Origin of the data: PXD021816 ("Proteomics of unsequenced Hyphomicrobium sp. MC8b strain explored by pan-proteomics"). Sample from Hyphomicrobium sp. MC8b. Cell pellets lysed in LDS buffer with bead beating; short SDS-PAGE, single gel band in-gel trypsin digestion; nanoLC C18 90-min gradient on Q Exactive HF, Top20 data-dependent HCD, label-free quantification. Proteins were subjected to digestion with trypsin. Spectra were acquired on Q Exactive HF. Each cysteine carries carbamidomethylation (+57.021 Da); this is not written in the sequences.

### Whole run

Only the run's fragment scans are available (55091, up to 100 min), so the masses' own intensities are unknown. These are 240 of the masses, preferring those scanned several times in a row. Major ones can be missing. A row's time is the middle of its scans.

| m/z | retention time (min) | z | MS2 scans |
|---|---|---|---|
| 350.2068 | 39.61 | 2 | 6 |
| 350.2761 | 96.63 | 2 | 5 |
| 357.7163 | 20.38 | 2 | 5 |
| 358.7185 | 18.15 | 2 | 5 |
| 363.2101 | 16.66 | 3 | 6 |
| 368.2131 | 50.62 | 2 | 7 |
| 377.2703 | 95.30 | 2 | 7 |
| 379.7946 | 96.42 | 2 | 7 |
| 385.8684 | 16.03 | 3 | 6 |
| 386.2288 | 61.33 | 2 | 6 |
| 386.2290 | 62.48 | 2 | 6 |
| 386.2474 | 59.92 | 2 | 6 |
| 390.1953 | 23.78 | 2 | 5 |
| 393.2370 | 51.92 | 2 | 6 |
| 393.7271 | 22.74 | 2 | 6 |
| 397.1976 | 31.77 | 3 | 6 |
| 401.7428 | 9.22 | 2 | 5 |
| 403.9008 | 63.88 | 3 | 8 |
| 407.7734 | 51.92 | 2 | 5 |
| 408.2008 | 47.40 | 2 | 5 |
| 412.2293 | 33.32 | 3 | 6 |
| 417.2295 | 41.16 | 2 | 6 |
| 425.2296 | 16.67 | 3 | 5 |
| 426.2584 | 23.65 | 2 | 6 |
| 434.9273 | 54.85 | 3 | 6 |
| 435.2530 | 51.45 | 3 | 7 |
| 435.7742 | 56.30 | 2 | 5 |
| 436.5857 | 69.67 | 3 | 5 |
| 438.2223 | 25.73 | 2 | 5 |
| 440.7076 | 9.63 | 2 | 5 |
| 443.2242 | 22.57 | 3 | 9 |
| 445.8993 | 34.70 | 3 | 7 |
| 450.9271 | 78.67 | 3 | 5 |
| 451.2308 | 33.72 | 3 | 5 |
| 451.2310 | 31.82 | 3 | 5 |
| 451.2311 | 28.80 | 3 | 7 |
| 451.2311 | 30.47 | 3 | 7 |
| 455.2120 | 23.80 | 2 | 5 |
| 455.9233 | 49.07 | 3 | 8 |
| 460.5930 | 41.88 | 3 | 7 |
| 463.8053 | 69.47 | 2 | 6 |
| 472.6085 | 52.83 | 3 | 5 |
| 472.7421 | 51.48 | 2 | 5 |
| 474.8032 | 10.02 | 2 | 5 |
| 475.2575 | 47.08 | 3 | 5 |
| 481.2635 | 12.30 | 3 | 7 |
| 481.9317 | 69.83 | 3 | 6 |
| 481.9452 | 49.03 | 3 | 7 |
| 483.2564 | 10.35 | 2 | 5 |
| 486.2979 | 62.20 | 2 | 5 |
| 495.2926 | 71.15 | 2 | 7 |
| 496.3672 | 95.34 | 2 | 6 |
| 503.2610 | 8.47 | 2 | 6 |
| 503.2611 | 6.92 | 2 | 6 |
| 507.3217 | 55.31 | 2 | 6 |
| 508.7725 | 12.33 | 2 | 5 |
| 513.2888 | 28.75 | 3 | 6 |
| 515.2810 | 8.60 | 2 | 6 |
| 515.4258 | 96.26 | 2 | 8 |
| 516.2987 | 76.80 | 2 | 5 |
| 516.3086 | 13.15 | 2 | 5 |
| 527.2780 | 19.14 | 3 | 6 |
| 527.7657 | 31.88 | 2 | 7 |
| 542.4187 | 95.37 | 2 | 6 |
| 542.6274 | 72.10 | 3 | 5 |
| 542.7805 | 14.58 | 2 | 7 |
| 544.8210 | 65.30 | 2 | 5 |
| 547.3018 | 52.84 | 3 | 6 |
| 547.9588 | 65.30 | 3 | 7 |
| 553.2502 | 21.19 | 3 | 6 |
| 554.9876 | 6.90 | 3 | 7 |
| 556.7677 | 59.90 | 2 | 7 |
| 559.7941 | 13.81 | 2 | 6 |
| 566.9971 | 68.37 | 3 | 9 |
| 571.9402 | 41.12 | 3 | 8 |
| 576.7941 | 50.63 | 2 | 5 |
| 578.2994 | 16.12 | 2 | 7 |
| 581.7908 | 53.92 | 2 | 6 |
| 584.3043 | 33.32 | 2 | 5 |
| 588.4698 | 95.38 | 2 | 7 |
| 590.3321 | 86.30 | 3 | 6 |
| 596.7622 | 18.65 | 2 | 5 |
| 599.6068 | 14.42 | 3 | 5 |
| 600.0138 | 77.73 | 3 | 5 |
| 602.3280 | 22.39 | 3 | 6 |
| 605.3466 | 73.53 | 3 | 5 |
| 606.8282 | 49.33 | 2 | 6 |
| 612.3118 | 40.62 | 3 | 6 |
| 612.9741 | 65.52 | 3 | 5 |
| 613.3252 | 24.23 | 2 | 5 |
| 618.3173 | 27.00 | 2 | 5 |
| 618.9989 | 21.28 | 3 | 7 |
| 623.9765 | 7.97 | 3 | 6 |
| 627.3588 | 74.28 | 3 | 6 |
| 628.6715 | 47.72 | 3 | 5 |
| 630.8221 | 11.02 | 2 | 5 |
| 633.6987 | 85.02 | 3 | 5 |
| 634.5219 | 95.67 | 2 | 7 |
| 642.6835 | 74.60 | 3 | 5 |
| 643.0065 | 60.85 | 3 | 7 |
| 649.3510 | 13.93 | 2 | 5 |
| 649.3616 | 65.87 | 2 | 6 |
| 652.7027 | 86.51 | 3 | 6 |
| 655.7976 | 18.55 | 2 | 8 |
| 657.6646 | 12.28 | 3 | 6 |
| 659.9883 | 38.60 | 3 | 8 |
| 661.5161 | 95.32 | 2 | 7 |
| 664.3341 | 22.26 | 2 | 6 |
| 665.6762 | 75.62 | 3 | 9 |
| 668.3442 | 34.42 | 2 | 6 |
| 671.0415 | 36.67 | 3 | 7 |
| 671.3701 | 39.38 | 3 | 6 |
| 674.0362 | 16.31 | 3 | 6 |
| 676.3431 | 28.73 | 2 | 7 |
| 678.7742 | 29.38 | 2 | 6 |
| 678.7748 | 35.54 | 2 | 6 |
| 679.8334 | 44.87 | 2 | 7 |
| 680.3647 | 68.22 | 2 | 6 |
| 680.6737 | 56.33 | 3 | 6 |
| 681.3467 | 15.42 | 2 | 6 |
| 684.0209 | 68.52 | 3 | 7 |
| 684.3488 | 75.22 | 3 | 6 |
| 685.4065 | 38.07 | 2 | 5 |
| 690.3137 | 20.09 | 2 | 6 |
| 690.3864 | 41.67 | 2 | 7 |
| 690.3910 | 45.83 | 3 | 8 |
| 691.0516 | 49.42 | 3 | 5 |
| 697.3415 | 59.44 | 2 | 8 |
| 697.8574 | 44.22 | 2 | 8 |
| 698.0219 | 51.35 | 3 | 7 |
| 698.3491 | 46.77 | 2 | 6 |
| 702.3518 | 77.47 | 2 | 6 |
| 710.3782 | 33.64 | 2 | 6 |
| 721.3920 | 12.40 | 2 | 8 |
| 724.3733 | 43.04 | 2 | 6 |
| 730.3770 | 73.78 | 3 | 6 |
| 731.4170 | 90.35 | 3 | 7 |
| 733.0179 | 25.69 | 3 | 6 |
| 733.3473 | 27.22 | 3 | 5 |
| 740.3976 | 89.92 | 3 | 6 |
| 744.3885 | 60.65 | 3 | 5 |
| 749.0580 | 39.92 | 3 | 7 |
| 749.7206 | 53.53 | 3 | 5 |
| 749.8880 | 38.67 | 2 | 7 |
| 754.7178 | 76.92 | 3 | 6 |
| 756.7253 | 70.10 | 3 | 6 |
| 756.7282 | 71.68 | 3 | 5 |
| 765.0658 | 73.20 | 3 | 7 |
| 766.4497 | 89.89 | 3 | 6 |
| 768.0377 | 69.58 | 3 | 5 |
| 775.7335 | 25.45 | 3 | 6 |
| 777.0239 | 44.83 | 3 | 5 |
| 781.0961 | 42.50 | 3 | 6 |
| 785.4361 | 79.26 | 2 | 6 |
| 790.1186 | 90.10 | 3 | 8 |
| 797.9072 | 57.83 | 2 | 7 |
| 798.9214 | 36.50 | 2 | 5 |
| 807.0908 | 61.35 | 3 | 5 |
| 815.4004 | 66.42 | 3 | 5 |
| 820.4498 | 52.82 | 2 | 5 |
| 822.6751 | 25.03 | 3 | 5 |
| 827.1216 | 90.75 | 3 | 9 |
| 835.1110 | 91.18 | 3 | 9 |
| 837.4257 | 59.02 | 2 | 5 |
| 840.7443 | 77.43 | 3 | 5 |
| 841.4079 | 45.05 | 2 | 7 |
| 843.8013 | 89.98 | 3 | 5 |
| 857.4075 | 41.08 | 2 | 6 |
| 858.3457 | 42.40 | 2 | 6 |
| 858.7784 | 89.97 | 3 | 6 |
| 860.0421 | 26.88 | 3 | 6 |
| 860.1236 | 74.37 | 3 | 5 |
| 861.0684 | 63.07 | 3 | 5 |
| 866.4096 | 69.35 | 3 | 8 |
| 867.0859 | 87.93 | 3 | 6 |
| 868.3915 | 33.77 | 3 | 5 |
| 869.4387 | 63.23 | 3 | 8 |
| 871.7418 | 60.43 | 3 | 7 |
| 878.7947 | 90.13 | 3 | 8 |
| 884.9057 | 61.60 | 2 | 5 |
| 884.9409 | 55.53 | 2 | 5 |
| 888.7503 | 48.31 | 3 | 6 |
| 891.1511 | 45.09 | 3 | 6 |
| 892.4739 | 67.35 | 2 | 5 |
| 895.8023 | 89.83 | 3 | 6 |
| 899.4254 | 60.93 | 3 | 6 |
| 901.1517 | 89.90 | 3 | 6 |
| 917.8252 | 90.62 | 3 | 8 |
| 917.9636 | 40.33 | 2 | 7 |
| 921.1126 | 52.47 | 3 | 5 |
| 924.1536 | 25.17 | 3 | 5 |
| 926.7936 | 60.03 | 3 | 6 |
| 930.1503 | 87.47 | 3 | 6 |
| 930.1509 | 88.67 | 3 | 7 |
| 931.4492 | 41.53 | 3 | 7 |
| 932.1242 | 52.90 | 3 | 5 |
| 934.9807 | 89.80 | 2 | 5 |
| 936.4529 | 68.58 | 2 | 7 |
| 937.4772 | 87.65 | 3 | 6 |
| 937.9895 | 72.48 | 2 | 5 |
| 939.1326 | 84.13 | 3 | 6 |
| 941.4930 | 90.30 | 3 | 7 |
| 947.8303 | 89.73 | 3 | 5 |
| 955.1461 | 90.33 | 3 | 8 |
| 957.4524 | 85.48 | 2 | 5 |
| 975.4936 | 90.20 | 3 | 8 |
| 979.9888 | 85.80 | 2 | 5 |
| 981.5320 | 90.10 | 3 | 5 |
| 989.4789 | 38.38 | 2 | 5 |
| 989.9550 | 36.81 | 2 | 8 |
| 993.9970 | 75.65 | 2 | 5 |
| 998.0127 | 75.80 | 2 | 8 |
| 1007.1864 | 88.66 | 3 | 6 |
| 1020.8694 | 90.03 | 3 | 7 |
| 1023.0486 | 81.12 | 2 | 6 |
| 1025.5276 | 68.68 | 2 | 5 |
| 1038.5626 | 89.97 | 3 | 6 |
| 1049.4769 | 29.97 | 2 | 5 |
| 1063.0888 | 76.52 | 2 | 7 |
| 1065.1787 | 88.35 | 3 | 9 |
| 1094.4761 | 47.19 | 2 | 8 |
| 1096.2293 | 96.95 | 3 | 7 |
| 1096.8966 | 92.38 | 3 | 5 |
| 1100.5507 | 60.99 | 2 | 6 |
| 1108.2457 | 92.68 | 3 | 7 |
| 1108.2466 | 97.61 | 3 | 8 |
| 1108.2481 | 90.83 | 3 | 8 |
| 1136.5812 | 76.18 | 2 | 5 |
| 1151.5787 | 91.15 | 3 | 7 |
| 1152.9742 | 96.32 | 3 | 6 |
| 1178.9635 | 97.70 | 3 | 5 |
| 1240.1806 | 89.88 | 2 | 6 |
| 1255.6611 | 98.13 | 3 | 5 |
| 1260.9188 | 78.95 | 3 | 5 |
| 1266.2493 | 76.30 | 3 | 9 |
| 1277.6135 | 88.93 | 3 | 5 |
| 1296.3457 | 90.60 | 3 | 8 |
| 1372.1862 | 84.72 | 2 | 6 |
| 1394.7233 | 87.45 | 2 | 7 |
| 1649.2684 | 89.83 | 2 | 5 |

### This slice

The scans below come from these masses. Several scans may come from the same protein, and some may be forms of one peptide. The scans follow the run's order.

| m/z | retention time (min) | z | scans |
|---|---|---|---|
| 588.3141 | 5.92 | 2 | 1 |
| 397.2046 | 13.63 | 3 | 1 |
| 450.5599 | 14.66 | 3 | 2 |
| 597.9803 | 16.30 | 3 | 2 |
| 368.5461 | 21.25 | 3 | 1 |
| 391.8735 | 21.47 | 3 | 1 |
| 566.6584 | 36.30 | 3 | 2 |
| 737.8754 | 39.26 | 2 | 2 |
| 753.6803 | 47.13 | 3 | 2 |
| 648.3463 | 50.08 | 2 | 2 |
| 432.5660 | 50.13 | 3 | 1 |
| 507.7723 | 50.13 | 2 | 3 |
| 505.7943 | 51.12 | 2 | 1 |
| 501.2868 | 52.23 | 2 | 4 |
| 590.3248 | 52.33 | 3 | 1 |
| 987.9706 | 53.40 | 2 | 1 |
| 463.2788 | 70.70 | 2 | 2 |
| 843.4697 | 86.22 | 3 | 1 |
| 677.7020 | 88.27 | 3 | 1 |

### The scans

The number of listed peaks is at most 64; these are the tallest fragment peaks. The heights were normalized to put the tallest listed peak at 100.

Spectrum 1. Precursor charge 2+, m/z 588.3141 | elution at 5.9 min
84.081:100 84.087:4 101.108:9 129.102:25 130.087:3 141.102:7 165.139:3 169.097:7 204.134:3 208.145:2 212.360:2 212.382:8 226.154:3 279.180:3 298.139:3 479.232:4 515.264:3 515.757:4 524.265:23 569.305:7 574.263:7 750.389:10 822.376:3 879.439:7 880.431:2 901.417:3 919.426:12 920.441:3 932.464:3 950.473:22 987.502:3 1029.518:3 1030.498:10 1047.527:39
What each peak is: 204.134 -> y2 +GK, 750.389 -> y7, 879.439 -> y8 +E, 950.473 -> y9 +A, 1047.527 -> y10 +P, 524.265 -> y10^2, 226.154 -> b2 +KP, 1029.518 -> b10, 515.264 -> b10^2, 129.102 -> y1-H2O, 130.087 -> y1-NH3, 932.464 -> y9-H2O, 1030.498 -> y10-NH3, 515.757 -> y10-NH3^2, 208.145 -> b2-H2O, 279.180 -> b3-H2O, 101.108 -> a1, 141.102 -> internal PA-CO, 169.097 -> internal PA, 298.139 -> internal PAE, 84.081 -> imm K-NH3
Likeliest peptide: KPAEVRM[Oxidation]GSGK (very strong, 99%)
From: Large ribosomal subunit protein uL16 (rplP, N0B7F3, Hyphomicrobium denitrificans)

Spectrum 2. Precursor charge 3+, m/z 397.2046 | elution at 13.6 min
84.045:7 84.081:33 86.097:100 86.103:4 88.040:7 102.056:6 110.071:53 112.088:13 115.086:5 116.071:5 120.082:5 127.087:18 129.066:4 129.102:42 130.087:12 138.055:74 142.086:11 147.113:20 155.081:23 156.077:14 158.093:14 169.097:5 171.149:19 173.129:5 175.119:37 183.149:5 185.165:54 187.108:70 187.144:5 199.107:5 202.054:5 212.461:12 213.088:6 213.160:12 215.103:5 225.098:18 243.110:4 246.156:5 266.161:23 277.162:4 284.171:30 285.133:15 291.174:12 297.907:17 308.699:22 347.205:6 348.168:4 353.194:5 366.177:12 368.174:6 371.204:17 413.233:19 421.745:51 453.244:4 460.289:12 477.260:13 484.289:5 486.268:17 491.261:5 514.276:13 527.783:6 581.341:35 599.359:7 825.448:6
What each peak is: 175.119 -> y1 +R, 246.156 -> y2 +A, 347.205 -> y3 +T, 460.289 -> y4 +L, 308.699 -> y5^2 +R, 421.745 -> y7^2 +PE, 486.268 -> y8^2 +E, 158.093 -> y1-NH3, 599.359 -> y5-NH3, 413.233 -> y7-NH3^2, 477.260 -> y8-H2O^2, 155.081 -> b2-CH4SO, 84.045 -> imm E-H2O, 86.097 -> imm L/I, 102.056 -> imm E, 112.088 -> imm R-NH3
Likeliest peptide: AM[Oxidation]EPERLTAR (very strong, 99%)
From: Large ribosomal subunit protein uL16 (rplP, N0B7F3, Hyphomicrobium denitrificans)

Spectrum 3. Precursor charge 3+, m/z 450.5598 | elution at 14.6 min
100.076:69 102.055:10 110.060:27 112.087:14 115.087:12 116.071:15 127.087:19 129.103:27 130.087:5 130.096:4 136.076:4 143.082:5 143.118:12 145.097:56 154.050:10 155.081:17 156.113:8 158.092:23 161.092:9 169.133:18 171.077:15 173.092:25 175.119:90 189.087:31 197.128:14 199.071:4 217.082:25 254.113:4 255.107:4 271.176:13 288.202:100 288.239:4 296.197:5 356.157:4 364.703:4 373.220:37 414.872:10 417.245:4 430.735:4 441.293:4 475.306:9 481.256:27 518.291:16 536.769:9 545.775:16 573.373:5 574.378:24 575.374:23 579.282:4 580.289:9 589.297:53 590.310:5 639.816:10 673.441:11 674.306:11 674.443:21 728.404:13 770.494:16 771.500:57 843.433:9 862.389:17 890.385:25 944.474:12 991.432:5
What each peak is: 175.119 -> y1 +R, 288.202 -> y2 +L, 417.245 -> y3 +E, 518.291 -> y4 +T, 373.220 -> y6^2 +RA, 430.735 -> y7^2 +D, 481.256 -> y8^2 +T, 545.775 -> y9^2 +E, 589.297 -> y10^2 +S, 639.816 -> y11^2 +T, 173.092 -> b2 +AT, 158.092 -> y1-NH3, 271.176 -> y2-NH3, 728.404 -> y6-NH3, 364.703 -> y6-NH3^2, 843.433 -> y7-NH3, 944.474 -> y8-NH3, 536.769 -> y9-H2O^2, 580.289 -> y10-H2O^2, 155.081 -> b2-H2O, 145.097 -> a2, 161.092 -> internal TS-CO, 171.077 -> internal TS-H2O, 189.087 -> internal TS, 199.071 -> internal SE-H2O, 217.082 -> internal SE, 102.055 -> imm E, 112.087 -> imm R-NH3
Likeliest peptide: ATSETDRATELR (very strong, 99%)
From: RNA polymerase-binding transcription factor DksA (dksA, A0A1I7N342, Hyphomicrobium facile)

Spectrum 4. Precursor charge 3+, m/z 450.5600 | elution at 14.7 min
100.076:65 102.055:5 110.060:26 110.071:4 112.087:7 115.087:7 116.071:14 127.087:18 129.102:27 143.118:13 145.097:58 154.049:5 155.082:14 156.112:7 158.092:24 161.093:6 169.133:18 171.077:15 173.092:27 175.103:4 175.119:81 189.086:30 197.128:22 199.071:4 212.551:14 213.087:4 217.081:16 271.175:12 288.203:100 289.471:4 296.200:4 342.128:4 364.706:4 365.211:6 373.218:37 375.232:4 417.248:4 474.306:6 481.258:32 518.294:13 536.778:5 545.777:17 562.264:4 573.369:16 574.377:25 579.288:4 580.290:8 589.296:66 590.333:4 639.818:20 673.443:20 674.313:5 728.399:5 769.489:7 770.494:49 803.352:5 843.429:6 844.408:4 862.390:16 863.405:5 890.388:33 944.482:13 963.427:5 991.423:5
Same precursor as scan 3 and at about the same time. Shared peaks include that scan's y2, y3, y4, y6^2, y8^2, y9^2, y10^2 and y11^2.
What each peak is: 175.119 -> y1 +R, 288.203 -> y2 +L, 417.248 -> y3 +E, 518.294 -> y4 +T, 373.218 -> y6^2 +RA, 481.258 -> y8^2 +TD, 545.777 -> y9^2 +E, 589.296 -> y10^2 +S, 639.818 -> y11^2 +T, 173.092 -> b2 +AT, 158.092 -> y1-NH3, 271.175 -> y2-NH3, 728.399 -> y6-NH3, 364.706 -> y6-NH3^2, 843.429 -> y7-NH3, 944.482 -> y8-NH3, 536.778 -> y9-H2O^2, 580.290 -> y10-H2O^2, 155.082 -> b2-H2O, 145.097 -> a2, 161.093 -> internal TS-CO, 171.077 -> internal TS-H2O, 189.086 -> internal TS, 199.071 -> internal SE-H2O, 217.081 -> internal SE, 102.055 -> imm E, 112.087 -> imm R-NH3
Likeliest peptide: ATSETDRATELR (very strong, 99%)
From: RNA polymerase-binding transcription factor DksA (dksA, A0A1I7N342, Hyphomicrobium facile)
Another precursor seems to contribute: KPVVVVTR, 2+, precursor 449.30. Ions: 375.232 -> y3, 474.306 -> y4, 573.369 -> y5, 769.489 -> y7

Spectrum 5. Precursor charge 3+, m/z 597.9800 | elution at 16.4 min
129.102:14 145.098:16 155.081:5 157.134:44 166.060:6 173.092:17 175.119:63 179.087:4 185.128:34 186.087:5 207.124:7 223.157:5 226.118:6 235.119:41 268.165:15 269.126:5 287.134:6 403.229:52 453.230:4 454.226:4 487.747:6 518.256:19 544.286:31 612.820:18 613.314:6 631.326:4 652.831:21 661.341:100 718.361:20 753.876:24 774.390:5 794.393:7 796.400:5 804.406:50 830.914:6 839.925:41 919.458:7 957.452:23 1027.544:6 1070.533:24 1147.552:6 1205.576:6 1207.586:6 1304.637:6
What each peak is: 175.119 -> y1 +R, 403.229 -> y3 +VE, 518.256 -> y4 +D, 487.747 -> y7^2 +YHR, 544.286 -> y8^2 +L, 612.820 -> y9^2 +H, 661.341 -> y10^2 +P, 718.361 -> y11^2 +N, 753.876 -> y12^2 +A, 804.406 -> y13^2 +T, 839.925 -> y14^2 +A, 185.128 -> b2 +IA, 287.134 -> y2-NH3, 794.393 -> y6-NH3, 957.452 -> y7-NH3, 1070.533 -> y8-NH3, 1207.586 -> y9-NH3, 652.831 -> y10-NH3^2, 830.914 -> y14-H2O^2, 268.165 -> b3-H2O, 454.226 -> b5-NH3, 157.134 -> a2, 145.098 -> internal AT-CO, 155.081 -> internal AT-H2O, 173.092 -> internal AT, 186.087 -> internal AN, 207.124 -> internal PH-CO, 235.119 -> internal PH
Likeliest peptide: IATANPHLYHRDVER (very strong, 99%)
From: Integration host factor subunit beta (ihfB, A0A1I7MV23, Hyphomicrobium facile)

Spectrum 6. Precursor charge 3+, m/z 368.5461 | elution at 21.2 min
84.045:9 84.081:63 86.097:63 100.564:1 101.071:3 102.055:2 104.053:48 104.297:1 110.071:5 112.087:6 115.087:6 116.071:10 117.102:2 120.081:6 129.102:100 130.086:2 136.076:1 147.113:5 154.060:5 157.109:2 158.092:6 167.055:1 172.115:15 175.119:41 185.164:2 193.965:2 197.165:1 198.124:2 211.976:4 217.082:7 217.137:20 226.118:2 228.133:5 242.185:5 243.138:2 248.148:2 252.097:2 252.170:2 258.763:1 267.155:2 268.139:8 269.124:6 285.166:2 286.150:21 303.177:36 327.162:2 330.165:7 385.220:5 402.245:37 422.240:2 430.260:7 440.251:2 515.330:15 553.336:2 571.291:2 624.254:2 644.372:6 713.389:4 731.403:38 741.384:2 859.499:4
What each peak is: 175.119 -> y1 +R, 303.177 -> y2 +Q, 402.245 -> y3 +V, 515.330 -> y4 +L, 644.372 -> y5 +E, 731.403 -> y6 +S, 859.499 -> y7 +K, 157.109 -> y1-H2O, 158.092 -> y1-NH3, 285.166 -> y2-H2O, 286.150 -> y2-NH3, 385.220 -> y3-NH3, 713.389 -> y6-H2O, 571.291 -> b5-H2O, 217.137 -> a2, 217.082 -> internal SE, 228.133 -> internal VQ, 242.185 -> internal IK, 330.165 -> internal SEL, 84.045 -> imm E-H2O, 84.081 -> imm K-NH3, 86.097 -> imm L/I, 101.071 -> imm Q, 102.055 -> imm E, 104.053 -> imm M, 112.087 -> imm R-NH3
Likeliest peptide: MIKSELVQR (very strong, 99%)
From: Integration host factor subunit beta (ihfB, A0A1I7MV23, Hyphomicrobium facile)

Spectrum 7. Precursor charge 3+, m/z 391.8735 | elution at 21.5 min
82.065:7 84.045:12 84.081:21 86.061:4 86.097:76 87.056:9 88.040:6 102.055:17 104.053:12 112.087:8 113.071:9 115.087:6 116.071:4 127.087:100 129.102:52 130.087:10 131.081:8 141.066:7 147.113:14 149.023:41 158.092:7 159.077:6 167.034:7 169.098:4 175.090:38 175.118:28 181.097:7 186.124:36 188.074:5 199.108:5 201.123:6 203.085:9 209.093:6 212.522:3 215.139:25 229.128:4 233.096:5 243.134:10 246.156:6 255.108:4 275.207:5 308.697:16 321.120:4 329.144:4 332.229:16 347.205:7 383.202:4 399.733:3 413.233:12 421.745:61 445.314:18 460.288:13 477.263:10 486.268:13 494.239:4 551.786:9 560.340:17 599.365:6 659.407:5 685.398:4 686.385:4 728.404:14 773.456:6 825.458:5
Compared with scan 2, the neutral mass is about 15.99 Da lighter. The peaks in common include that scan's y1, y2, y3, y4, y5^2, y7^2 and y8^2.
What each peak is: 175.118 -> y1 +R, 246.156 -> y2 +A, 347.205 -> y3 +T, 460.288 -> y4 +L, 308.697 -> y5^2 +R, 421.745 -> y7^2 +PE, 486.268 -> y8^2 +E, 551.786 -> y9^2 +M, 203.085 -> b2 +AM, 158.092 -> y1-NH3, 229.128 -> y2-NH3, 599.365 -> y5-NH3, 728.404 -> y6-NH3, 825.458 -> y7-NH3, 413.233 -> y7-NH3^2, 477.263 -> y8-H2O^2, 175.090 -> a2, 383.202 -> internal PER, 84.045 -> imm E-H2O, 86.097 -> imm L/I, 102.055 -> imm E, 104.053 -> imm M, 112.087 -> imm R-NH3
Likeliest peptide: AMEPERLTAR (very strong, 99%)
From: Large ribosomal subunit protein uL16 (rplP, N0B7F3, Hyphomicrobium denitrificans)

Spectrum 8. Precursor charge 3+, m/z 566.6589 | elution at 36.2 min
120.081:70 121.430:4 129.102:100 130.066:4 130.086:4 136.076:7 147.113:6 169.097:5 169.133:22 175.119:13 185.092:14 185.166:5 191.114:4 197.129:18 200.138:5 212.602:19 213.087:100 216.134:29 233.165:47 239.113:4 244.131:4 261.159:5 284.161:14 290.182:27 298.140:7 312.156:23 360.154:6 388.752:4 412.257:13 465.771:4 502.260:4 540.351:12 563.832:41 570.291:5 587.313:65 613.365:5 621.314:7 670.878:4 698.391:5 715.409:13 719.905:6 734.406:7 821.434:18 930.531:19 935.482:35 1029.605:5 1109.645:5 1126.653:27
What each peak is: 175.119 -> y1 +R, 587.313 -> y5, 715.409 -> y6 +K, 930.531 -> y8 +SK, 465.771 -> y8^2, 1029.605 -> y9 +V, 1126.653 -> y10 +P, 563.832 -> y10^2, 613.365 -> y11^2 +V, 670.878 -> y12^2 +D, 261.159 -> b2 +IF, 570.291 -> y5-NH3, 233.165 -> a2, 284.161 -> internal PVS, 312.156 -> internal PDV, 360.154 -> internal FPD, 412.257 -> internal PVSK, 540.351 -> internal PVSKK, 120.081 -> imm F
Likeliest peptide: IFPDVPVSKKP[Oxidation]AEVR (weak, 55%)
From: Large ribosomal subunit protein uL16 (rplP, N0B7F3, Hyphomicrobium denitrificans), if the peptide is right

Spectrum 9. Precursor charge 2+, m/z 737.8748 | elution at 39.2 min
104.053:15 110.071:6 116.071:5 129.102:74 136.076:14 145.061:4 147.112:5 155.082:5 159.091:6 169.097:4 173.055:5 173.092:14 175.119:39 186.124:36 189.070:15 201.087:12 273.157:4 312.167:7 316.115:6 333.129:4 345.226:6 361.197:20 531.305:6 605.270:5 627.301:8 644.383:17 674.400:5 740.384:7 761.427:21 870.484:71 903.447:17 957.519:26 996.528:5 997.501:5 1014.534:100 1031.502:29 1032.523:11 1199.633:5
What each peak is: 175.119 -> y1 +R, 345.226 -> y3 +VA, 531.305 -> y4 +W, 644.383 -> y5 +L, 870.484 -> y7 +PE, 957.519 -> y8 +S, 1014.534 -> y9 +G, 189.070 -> b2 +MG, 333.129 -> b4 +SG, 605.270 -> b7 +KGS, 996.528 -> y9-H2O, 997.501 -> y9-NH3, 145.061 -> internal GS, 186.124 -> internal GK, 273.157 -> internal SGK, 104.053 -> imm M, 159.091 -> imm W
Likeliest peptide: MGSGKGSPELWVAR (very strong, 99%)
From: Large ribosomal subunit protein uL16 (rplP, N0B7F3, Hyphomicrobium denitrificans)

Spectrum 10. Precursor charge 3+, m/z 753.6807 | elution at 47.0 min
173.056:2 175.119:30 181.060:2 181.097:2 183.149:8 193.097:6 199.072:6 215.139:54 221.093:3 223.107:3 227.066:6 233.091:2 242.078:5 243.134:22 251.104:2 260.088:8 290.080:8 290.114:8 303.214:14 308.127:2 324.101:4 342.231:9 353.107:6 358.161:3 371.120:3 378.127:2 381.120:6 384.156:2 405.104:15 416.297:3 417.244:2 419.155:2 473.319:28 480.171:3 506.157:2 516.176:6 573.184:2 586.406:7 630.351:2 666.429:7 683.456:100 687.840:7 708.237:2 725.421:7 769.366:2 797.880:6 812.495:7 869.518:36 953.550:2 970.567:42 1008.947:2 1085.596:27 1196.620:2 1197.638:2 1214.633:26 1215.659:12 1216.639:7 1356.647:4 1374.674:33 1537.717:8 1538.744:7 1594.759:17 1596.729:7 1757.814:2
What each peak is: 175.119 -> y1 +R, 303.214 -> y2 +K, 416.297 -> y3 +L, 473.319 -> y4 +G, 586.406 -> y5 +I, 683.456 -> y6 +P, 342.231 -> y6^2, 812.495 -> y7 +E, 869.518 -> y8 +G, 970.567 -> y9 +T, 1085.596 -> y10 +D, 1214.633 -> y11 +E, 1374.674 -> y12 +C, 687.840 -> y12^2, 1537.717 -> y13 +Y, 769.366 -> y13^2, 1594.759 -> y14 +G, 797.880 -> y14^2, 1757.814 -> y15 +Y, 1008.947 -> y18^2 +DGS, 243.134 -> b2 +IE, 358.161 -> b3 +D, 666.429 -> y6-NH3, 953.550 -> y9-NH3, 1196.620 -> y11-H2O, 1356.647 -> y12-H2O, 215.139 -> a2, 173.056 -> internal DG, 193.097 -> internal YG-CO, 221.093 -> internal YG, 223.107 -> internal SY-CO, 233.091 -> internal SY-H2O, 242.078 -> internal DGS-H2O, 251.104 -> internal SY, 260.088 -> internal DGS, 290.080 -> internal CE, 324.101 -> internal YC, 381.120 -> internal GYC, 384.156 -> internal YGY, 405.104 -> internal CED, 506.157 -> internal CEDT
Likeliest peptide: IEDGSYGYCEDTGEPIGLKR (very strong, 99%)
From: RNA polymerase-binding transcription factor DksA (dksA, A0A1I7N342, Hyphomicrobium facile)

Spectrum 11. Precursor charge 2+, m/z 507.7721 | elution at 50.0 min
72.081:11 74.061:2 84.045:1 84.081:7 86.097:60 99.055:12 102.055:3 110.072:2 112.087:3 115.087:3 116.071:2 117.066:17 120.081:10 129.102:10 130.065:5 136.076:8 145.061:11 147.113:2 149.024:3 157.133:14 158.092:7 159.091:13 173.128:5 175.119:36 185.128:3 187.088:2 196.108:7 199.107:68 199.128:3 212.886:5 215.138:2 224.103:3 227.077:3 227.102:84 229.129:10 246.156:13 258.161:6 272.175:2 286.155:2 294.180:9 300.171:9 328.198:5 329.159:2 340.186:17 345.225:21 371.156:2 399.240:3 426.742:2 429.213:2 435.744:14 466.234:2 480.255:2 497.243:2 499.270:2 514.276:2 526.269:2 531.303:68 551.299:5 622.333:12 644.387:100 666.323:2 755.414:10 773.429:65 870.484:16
Against scan 9, this peptide measures about 460.21 Da lighter. Shared peaks include that scan's y1, y3, y4, y5 and y7. Moved by the same mass: scan 9's b7 to 145.061 (b2 here).
What each peak is: 175.119 -> y1 +R, 246.156 -> y2 +A, 345.225 -> y3 +V, 531.303 -> y4 +W, 644.387 -> y5 +L, 773.429 -> y6 +E, 870.484 -> y7 +P, 435.744 -> y7^2, 145.061 -> b2 +GS, 371.156 -> b4 +PE, 158.092 -> y1-NH3, 229.129 -> y2-NH3, 328.198 -> y3-NH3, 514.276 -> y4-NH3, 755.414 -> y6-H2O, 426.742 -> y7-H2O^2, 224.103 -> b3-H2O, 117.066 -> a2, 199.107 -> internal PE-CO, 227.102 -> internal PE, 258.161 -> internal WV-CO, 272.175 -> internal LW-CO, 286.155 -> internal WV, 300.171 -> internal LW, 340.186 -> internal PEL, 399.240 -> internal LWV, 429.213 -> internal ELW, 526.269 -> internal PELW, 72.081 -> imm V, 84.045 -> imm E-H2O, 86.097 -> imm L/I, 102.055 -> imm E, 112.087 -> imm R-NH3, 159.091 -> imm W
Likeliest peptide: GSPELWVAR (very strong, 99%)
From: Large ribosomal subunit protein uL16 (rplP, N0B7F3, Hyphomicrobium denitrificans)

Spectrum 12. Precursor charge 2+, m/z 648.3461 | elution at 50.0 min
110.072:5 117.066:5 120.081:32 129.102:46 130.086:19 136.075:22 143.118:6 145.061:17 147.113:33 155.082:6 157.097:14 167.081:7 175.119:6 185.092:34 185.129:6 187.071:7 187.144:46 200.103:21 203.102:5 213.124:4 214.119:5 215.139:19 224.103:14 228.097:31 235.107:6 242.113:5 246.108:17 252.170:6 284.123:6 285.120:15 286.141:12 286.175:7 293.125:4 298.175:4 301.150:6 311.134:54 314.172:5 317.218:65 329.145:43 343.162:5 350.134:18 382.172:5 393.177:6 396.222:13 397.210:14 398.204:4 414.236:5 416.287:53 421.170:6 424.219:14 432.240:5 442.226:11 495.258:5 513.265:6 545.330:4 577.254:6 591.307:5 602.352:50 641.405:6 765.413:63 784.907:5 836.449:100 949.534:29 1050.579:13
What each peak is: 147.113 -> y1 +K, 317.218 -> y3 +GL, 416.287 -> y4 +V, 545.330 -> y5 +E, 602.352 -> y6 +G, 765.413 -> y7 +Y, 836.449 -> y8 +A, 949.534 -> y9 +L, 1050.579 -> y10 +T, 145.061 -> b2 +SG, 246.108 -> b3 +T, 129.102 -> y1-H2O, 130.086 -> y1-NH3, 228.097 -> b3-H2O, 329.145 -> b4-H2O, 442.226 -> b5-H2O, 513.265 -> b6-H2O, 117.066 -> a2, 157.097 -> internal VG, 185.092 -> internal TT-H2O, 185.129 -> internal LA, 187.071 -> internal GE, 187.144 -> internal TL-CO, 203.102 -> internal TT, 215.139 -> internal TL, 235.107 -> internal AY, 286.141 -> internal GEV, 286.175 -> internal TLA, 343.162 -> internal GEVG, 350.134 -> internal YGE, 421.170 -> internal AYGE, 136.075 -> imm Y
Likeliest peptide: SGTTLAYGEVGLK (very strong, 99%)
From: Large ribosomal subunit protein uL16 (rplP, N0B7F3, Hyphomicrobium denitrificans)

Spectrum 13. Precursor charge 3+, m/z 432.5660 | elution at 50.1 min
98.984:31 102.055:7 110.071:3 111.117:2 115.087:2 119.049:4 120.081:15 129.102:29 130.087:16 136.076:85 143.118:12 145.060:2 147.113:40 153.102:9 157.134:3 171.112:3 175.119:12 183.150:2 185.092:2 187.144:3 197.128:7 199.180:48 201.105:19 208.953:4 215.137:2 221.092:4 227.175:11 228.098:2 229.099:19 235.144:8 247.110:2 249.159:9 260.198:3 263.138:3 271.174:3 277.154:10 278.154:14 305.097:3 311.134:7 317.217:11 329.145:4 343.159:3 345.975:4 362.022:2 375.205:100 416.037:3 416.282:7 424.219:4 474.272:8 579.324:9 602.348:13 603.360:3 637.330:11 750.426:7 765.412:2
Same neutral mass as scan 12, in a different charge state and at about the same time. The peaks in common include scan 12's b2, y1, y3, y4, y6 and y7.
What each peak is: 147.113 -> y1 +K, 260.198 -> y2 +L, 317.217 -> y3 +G, 416.282 -> y4 +V, 602.348 -> y6 +GE, 765.412 -> y7 +Y, 145.060 -> b2 +SG, 129.102 -> y1-H2O, 130.087 -> y1-NH3, 228.098 -> b3-H2O, 329.145 -> b4-H2O, 343.159 -> internal GEVG, 102.055 -> imm E, 136.076 -> imm Y
Likeliest peptide: SGTTLAYGEVGLK (very strong, 99%)
From: Large ribosomal subunit protein uL16 (rplP, N0B7F3, Hyphomicrobium denitrificans)

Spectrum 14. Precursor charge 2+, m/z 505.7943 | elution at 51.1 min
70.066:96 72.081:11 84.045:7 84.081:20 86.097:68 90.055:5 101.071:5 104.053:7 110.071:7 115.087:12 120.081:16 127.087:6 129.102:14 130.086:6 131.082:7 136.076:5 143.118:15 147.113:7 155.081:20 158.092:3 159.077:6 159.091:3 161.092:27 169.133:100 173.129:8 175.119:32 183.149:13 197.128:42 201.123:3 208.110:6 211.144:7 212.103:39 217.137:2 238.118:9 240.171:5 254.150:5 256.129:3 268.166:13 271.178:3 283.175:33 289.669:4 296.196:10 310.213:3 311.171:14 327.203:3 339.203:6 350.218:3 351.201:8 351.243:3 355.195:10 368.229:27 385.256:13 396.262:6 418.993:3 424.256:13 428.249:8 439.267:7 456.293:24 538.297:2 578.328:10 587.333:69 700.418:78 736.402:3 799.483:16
What each peak is: 175.119 -> y1 +R, 385.256 -> y3 +PI, 456.293 -> y4 +A, 587.333 -> y5 +M, 700.418 -> y6 +I, 799.483 -> y7 +V, 212.103 -> b3 +GGP, 311.171 -> b4 +V, 424.256 -> b5 +I, 158.092 -> y1-NH3, 271.178 -> y2-NH3, 368.229 -> y3-NH3, 439.267 -> y4-NH3, 283.175 -> a4, 396.262 -> a5, 127.087 -> internal GP-CO, 155.081 -> internal GP, 169.133 -> internal PV-CO, 183.149 -> internal PI-CO, 197.128 -> internal PV, 211.144 -> internal PI, 254.150 -> internal GPV, 310.213 -> internal PVI, 70.066 -> imm P, 72.081 -> imm V, 86.097 -> imm L/I, 104.053 -> imm M
Likeliest peptide: GGPVIMAPIR (very strong, 99%)
From: DUF1134 domain-containing protein (HYPDE_34003, N0B638, Hyphomicrobium denitrificans)

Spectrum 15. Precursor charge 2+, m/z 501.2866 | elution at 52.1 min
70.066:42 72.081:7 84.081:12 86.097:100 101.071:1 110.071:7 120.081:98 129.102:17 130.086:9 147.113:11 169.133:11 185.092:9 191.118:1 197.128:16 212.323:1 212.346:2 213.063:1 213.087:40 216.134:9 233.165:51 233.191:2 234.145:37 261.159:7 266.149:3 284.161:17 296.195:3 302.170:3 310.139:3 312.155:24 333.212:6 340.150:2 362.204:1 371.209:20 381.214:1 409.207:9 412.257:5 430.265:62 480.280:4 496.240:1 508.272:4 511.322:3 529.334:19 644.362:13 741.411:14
What each peak is: 147.113 -> y1 +K, 234.145 -> y2 +S, 333.212 -> y3 +V, 430.265 -> y4 +P, 529.334 -> y5 +V, 644.362 -> y6 +D, 741.411 -> y7 +P, 371.209 -> y7^2, 261.159 -> b2 +IF, 129.102 -> y1-H2O, 130.086 -> y1-NH3, 216.134 -> y2-H2O, 412.257 -> y4-H2O, 511.322 -> y5-H2O, 362.204 -> y7-H2O^2, 233.165 -> a2, 169.133 -> internal VP-CO, 185.092 -> internal PD-CO, 197.128 -> internal VP, 213.087 -> internal PD, 266.149 -> internal PVS-H2O, 284.161 -> internal PVS, 296.195 -> internal VPV, 312.155 -> internal PDV, 409.207 -> internal PDVP, 508.272 -> internal PDVPV, 70.066 -> imm P, 72.081 -> imm V, 84.081 -> imm K-NH3, 86.097 -> imm L/I, 120.081 -> imm F
Likeliest peptide: IFPDVPVSK (very strong, 99%)
From: Large ribosomal subunit protein uL16 (rplP, N0B7F3, Hyphomicrobium denitrificans)

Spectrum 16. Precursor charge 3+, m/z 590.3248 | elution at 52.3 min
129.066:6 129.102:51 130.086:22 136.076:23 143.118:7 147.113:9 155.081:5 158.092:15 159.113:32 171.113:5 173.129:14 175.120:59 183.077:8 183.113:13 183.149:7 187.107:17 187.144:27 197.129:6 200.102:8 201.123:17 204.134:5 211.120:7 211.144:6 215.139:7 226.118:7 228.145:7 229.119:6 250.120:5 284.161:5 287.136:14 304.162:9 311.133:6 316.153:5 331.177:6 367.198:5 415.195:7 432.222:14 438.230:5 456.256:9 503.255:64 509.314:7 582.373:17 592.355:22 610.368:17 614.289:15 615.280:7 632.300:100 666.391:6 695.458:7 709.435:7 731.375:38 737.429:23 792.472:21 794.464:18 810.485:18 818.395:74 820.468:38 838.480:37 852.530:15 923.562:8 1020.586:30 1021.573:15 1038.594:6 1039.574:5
What each peak is: 175.120 -> y1 +R, 304.162 -> y2 +E, 432.222 -> y3 +Q, 503.255 -> y4 +A, 632.300 -> y5 +E, 731.375 -> y6 +V, 818.395 -> y7 +S, 229.119 -> b2 +LD, 456.256 -> b4 +AR, 666.391 -> b6 +PI, 737.429 -> b7 +A, 838.480 -> b8 +T, 1038.594 -> b10 +LS, 158.092 -> y1-NH3, 287.136 -> y2-NH3, 415.195 -> y3-NH3, 614.289 -> y5-H2O, 615.280 -> y5-NH3, 820.468 -> b8-H2O, 1020.586 -> b10-H2O, 1021.573 -> b10-NH3, 201.123 -> a2, 709.435 -> a7, 810.485 -> a8, 159.113 -> internal SV-CO, 183.149 -> internal PI-CO, 187.107 -> internal SV, 187.144 -> internal TL-CO, 197.129 -> internal TL-H2O, 200.102 -> internal AQ, 211.144 -> internal PI, 215.139 -> internal TL, 228.145 -> internal AR, 316.153 -> internal SVE
Likeliest peptide: LDARPIATLSVEAQER (very strong, 99%)
From: RNA polymerase-binding transcription factor DksA (dksA, A0A1I7N342, Hyphomicrobium facile)

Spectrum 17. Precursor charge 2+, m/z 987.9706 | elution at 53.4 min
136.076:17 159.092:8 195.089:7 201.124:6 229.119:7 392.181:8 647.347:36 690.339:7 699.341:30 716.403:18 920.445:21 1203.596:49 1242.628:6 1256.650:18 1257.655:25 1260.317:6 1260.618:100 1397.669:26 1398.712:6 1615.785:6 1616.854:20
What each peak is: 647.347 -> y7, 920.445 -> y10 +GTD, 1203.596 -> y13 +PSV, 1260.618 -> y14 +G, 1397.669 -> y15 +H, 699.341 -> y15^2, 229.119 -> b2 +EV, 392.181 -> b3 +Y, 690.339 -> y15-H2O^2, 201.124 -> a2, 195.089 -> internal HG, 136.076 -> imm Y, 159.092 -> imm W
Likeliest peptide: EVYWHGPSVGTDLGASGSR (strong, 90%)
From: DUF1134 domain-containing protein (HYPDE_34003, N0B638, Hyphomicrobium denitrificans)

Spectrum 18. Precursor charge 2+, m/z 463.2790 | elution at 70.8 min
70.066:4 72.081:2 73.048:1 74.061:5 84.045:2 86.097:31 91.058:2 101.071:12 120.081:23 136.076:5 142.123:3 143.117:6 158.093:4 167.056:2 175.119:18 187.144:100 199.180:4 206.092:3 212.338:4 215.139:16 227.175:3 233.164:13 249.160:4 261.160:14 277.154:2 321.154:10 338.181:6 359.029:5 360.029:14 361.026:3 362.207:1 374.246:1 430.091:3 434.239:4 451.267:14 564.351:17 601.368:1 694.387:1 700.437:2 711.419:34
What each peak is: 175.119 -> y1 +R, 338.181 -> y2 +Y, 451.267 -> y3 +I, 564.351 -> y4 +L, 711.419 -> y5 +F, 215.139 -> b2 +TL, 362.207 -> b3 +F, 158.093 -> y1-NH3, 321.154 -> y2-NH3, 434.239 -> y3-NH3, 694.387 -> y5-NH3, 74.061 -> a1, 187.144 -> a2, 199.180 -> internal LI-CO, 227.175 -> internal LI, 233.164 -> internal LF-CO, 249.160 -> internal IY-CO, 261.160 -> internal LF, 277.154 -> internal IY, 374.246 -> internal LFL, 86.097 -> imm L/I, 120.081 -> imm F, 136.076 -> imm Y
Likeliest peptide: TLFLIYR (very strong, 99%)
From: DUF1134 domain-containing protein (HYPDE_34003, N0B638, Hyphomicrobium denitrificans)

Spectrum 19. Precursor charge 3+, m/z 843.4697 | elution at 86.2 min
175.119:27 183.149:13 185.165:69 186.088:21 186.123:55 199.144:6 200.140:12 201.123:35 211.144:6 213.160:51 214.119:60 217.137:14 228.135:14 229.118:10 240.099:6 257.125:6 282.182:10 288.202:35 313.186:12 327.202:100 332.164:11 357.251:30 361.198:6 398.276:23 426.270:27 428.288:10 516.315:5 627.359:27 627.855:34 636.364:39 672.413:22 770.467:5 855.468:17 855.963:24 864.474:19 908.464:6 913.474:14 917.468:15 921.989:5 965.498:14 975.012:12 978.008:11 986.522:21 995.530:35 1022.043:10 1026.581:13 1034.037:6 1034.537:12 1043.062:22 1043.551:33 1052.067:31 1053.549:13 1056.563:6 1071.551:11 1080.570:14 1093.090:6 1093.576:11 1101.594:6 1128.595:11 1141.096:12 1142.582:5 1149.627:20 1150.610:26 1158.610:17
What each peak is: 175.119 -> y1 +R, 288.202 -> y2 +L, 516.315 -> y4 +VE, 672.413 -> y5 +R, 636.364 -> y11^2, 864.474 -> y15^2, 921.989 -> y16^2 +D, 995.530 -> y17^2 +F, 1052.067 -> y18^2 +I, 1101.594 -> y19^2 +V, 1158.610 -> y20^2 +N, 213.160 -> b2 +IV, 327.202 -> b3 +N, 426.270 -> b4 +V, 1056.563 -> b19^2, 627.359 -> y11-H2O^2, 627.855 -> y11-NH3^2, 855.468 -> y15-H2O^2, 855.963 -> y15-NH3^2, 986.522 -> y17-H2O^2, 1043.062 -> y18-H2O^2, 1043.551 -> y18-NH3^2, 1093.090 -> y19-NH3^2, 1149.627 -> y20-H2O^2, 913.474 -> b8-NH3, 185.165 -> a2, 398.276 -> a4, 186.123 -> internal VN-CO, 201.123 -> internal LS, 214.119 -> internal VN, 229.118 -> internal VE, 313.186 -> internal VNV
Likeliest peptide: IVNVIFDEIVDALSRGDRVELR (very strong, 99%)
From: Integration host factor subunit beta (ihfB, A0A1I7MV23, Hyphomicrobium facile)

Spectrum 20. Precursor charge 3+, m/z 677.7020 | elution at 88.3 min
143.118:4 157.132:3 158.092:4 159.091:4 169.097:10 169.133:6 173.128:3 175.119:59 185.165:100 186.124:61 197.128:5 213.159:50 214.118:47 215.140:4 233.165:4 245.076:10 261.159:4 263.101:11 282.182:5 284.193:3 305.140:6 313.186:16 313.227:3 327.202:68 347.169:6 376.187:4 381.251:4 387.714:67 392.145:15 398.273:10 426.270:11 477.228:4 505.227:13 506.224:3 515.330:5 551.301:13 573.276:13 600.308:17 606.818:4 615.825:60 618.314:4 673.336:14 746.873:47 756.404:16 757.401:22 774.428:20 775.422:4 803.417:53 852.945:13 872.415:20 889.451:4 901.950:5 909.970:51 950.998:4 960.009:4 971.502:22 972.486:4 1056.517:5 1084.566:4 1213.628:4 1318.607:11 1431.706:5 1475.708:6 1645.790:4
Against scan 19, this peptide measures about 497.30 Da lighter. Recurring here: that scan's b2, b3, b4 and y1. Shifted by that mass, divided by the ion's charge: that scan's y11^2 to 387.714 (y7^2 here), y15^2 to 615.825 (y11^2 here), y16^2 to 673.336 (y12^2 here), y17^2 to 746.873 (y13^2 here), y18^2 to 803.417 (y14^2 here).
What each peak is: 175.119 -> y1 +R, 347.169 -> y3 +GD, 774.428 -> y7, 387.714 -> y7^2, 889.451 -> y8 +D, 551.301 -> y10^2 +IV, 615.825 -> y11^2 +E, 673.336 -> y12^2 +D, 746.873 -> y13^2 +F, 803.417 -> y14^2 +I, 852.945 -> y15^2 +V, 909.970 -> y16^2 +N, 213.159 -> b2 +IV, 327.202 -> b3 +N, 426.270 -> b4 +V, 158.092 -> y1-NH3, 573.276 -> y5-NH3, 756.404 -> y7-H2O, 757.401 -> y7-NH3, 872.415 -> y8-NH3, 1084.566 -> y10-NH3, 1213.628 -> y11-NH3, 606.818 -> y11-H2O^2, 1475.708 -> y13-NH3, 950.998 -> y17-NH3^2, 185.165 -> a2, 398.273 -> a4, 186.124 -> internal VN-CO, 214.118 -> internal VN, 233.165 -> internal IF-CO, 245.076 -> internal DE, 261.159 -> internal IF, 263.101 -> internal FD, 313.186 -> internal VNV, 376.187 -> internal IFD, 392.145 -> internal FDE, 505.227 -> internal IFDE
Likeliest peptide: IVNVIFDEIVDALSRGDR (very strong, 99%)
From: Integration host factor subunit beta (ihfB, A0A1I7MV23, Hyphomicrobium facile)

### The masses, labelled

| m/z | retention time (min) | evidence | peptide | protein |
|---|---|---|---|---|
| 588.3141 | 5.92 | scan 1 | KPAEVRM[Oxidation]GSGK | rplP |
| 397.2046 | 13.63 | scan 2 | AM[Oxidation]EPERLTAR | rplP |
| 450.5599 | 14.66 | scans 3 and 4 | ATSETDRATELR | dksA |
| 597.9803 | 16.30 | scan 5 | IATANPHLYHRDVER | ihfB |
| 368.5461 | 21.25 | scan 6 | MIKSELVQR | ihfB |
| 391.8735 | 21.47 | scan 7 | AMEPERLTAR | rplP |
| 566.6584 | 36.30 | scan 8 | IFPDVPVSKKP[Oxidation]AEVR (uncertain) | rplP, if the peptide is right |
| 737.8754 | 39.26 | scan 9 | MGSGKGSPELWVAR | rplP |
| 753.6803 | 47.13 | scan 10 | IEDGSYGYCEDTGEPIGLKR | dksA |
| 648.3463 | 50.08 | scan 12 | SGTTLAYGEVGLK | rplP |
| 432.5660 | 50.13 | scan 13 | SGTTLAYGEVGLK | rplP |
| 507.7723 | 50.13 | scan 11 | GSPELWVAR | rplP |
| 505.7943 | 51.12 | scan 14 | GGPVIMAPIR | DUF1134 domain-containing protein (N0B638) |
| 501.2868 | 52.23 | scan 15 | IFPDVPVSK | rplP |
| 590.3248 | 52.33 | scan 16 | LDARPIATLSVEAQER | dksA |
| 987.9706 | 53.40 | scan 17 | EVYWHGPSVGTDLGASGSR | DUF1134 domain-containing protein (N0B638) |
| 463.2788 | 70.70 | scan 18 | TLFLIYR | DUF1134 domain-containing protein (N0B638) |
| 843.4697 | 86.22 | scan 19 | IVNVIFDEIVDALSRGDRVELR | ihfB |
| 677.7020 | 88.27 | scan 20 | IVNVIFDEIVDALSRGDR | ihfB |

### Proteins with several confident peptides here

- Scans 1, 2, 7, 9, 11, 12, 13 and 15: 6 peptides of Large ribosomal subunit protein uL16 (rplP, N0B7F3, Hyphomicrobium denitrificans). These scans cover residues 23-45 and 68-96 of its 136 residues. Scan 8 may belong here too.
- Scans 3, 4, 10 and 16: 3 peptides of RNA polymerase-binding transcription factor DksA (dksA, A0A1I7N342, Hyphomicrobium facile). These scans cover residues 177-188 and 207-242 of its 253 residues.
- Scans 5, 6, 19 and 20: 4 peptides of Integration host factor subunit beta (ihfB, A0A1I7MV23, Hyphomicrobium facile). These scans cover residues 1-46 of its 98 residues.
- Scans 14, 17 and 18: 3 peptides of DUF1134 domain-containing protein (HYPDE_34003, N0B638, Hyphomicrobium denitrificans). These scans cover residues 296-321 and 352-361 of its 386 residues.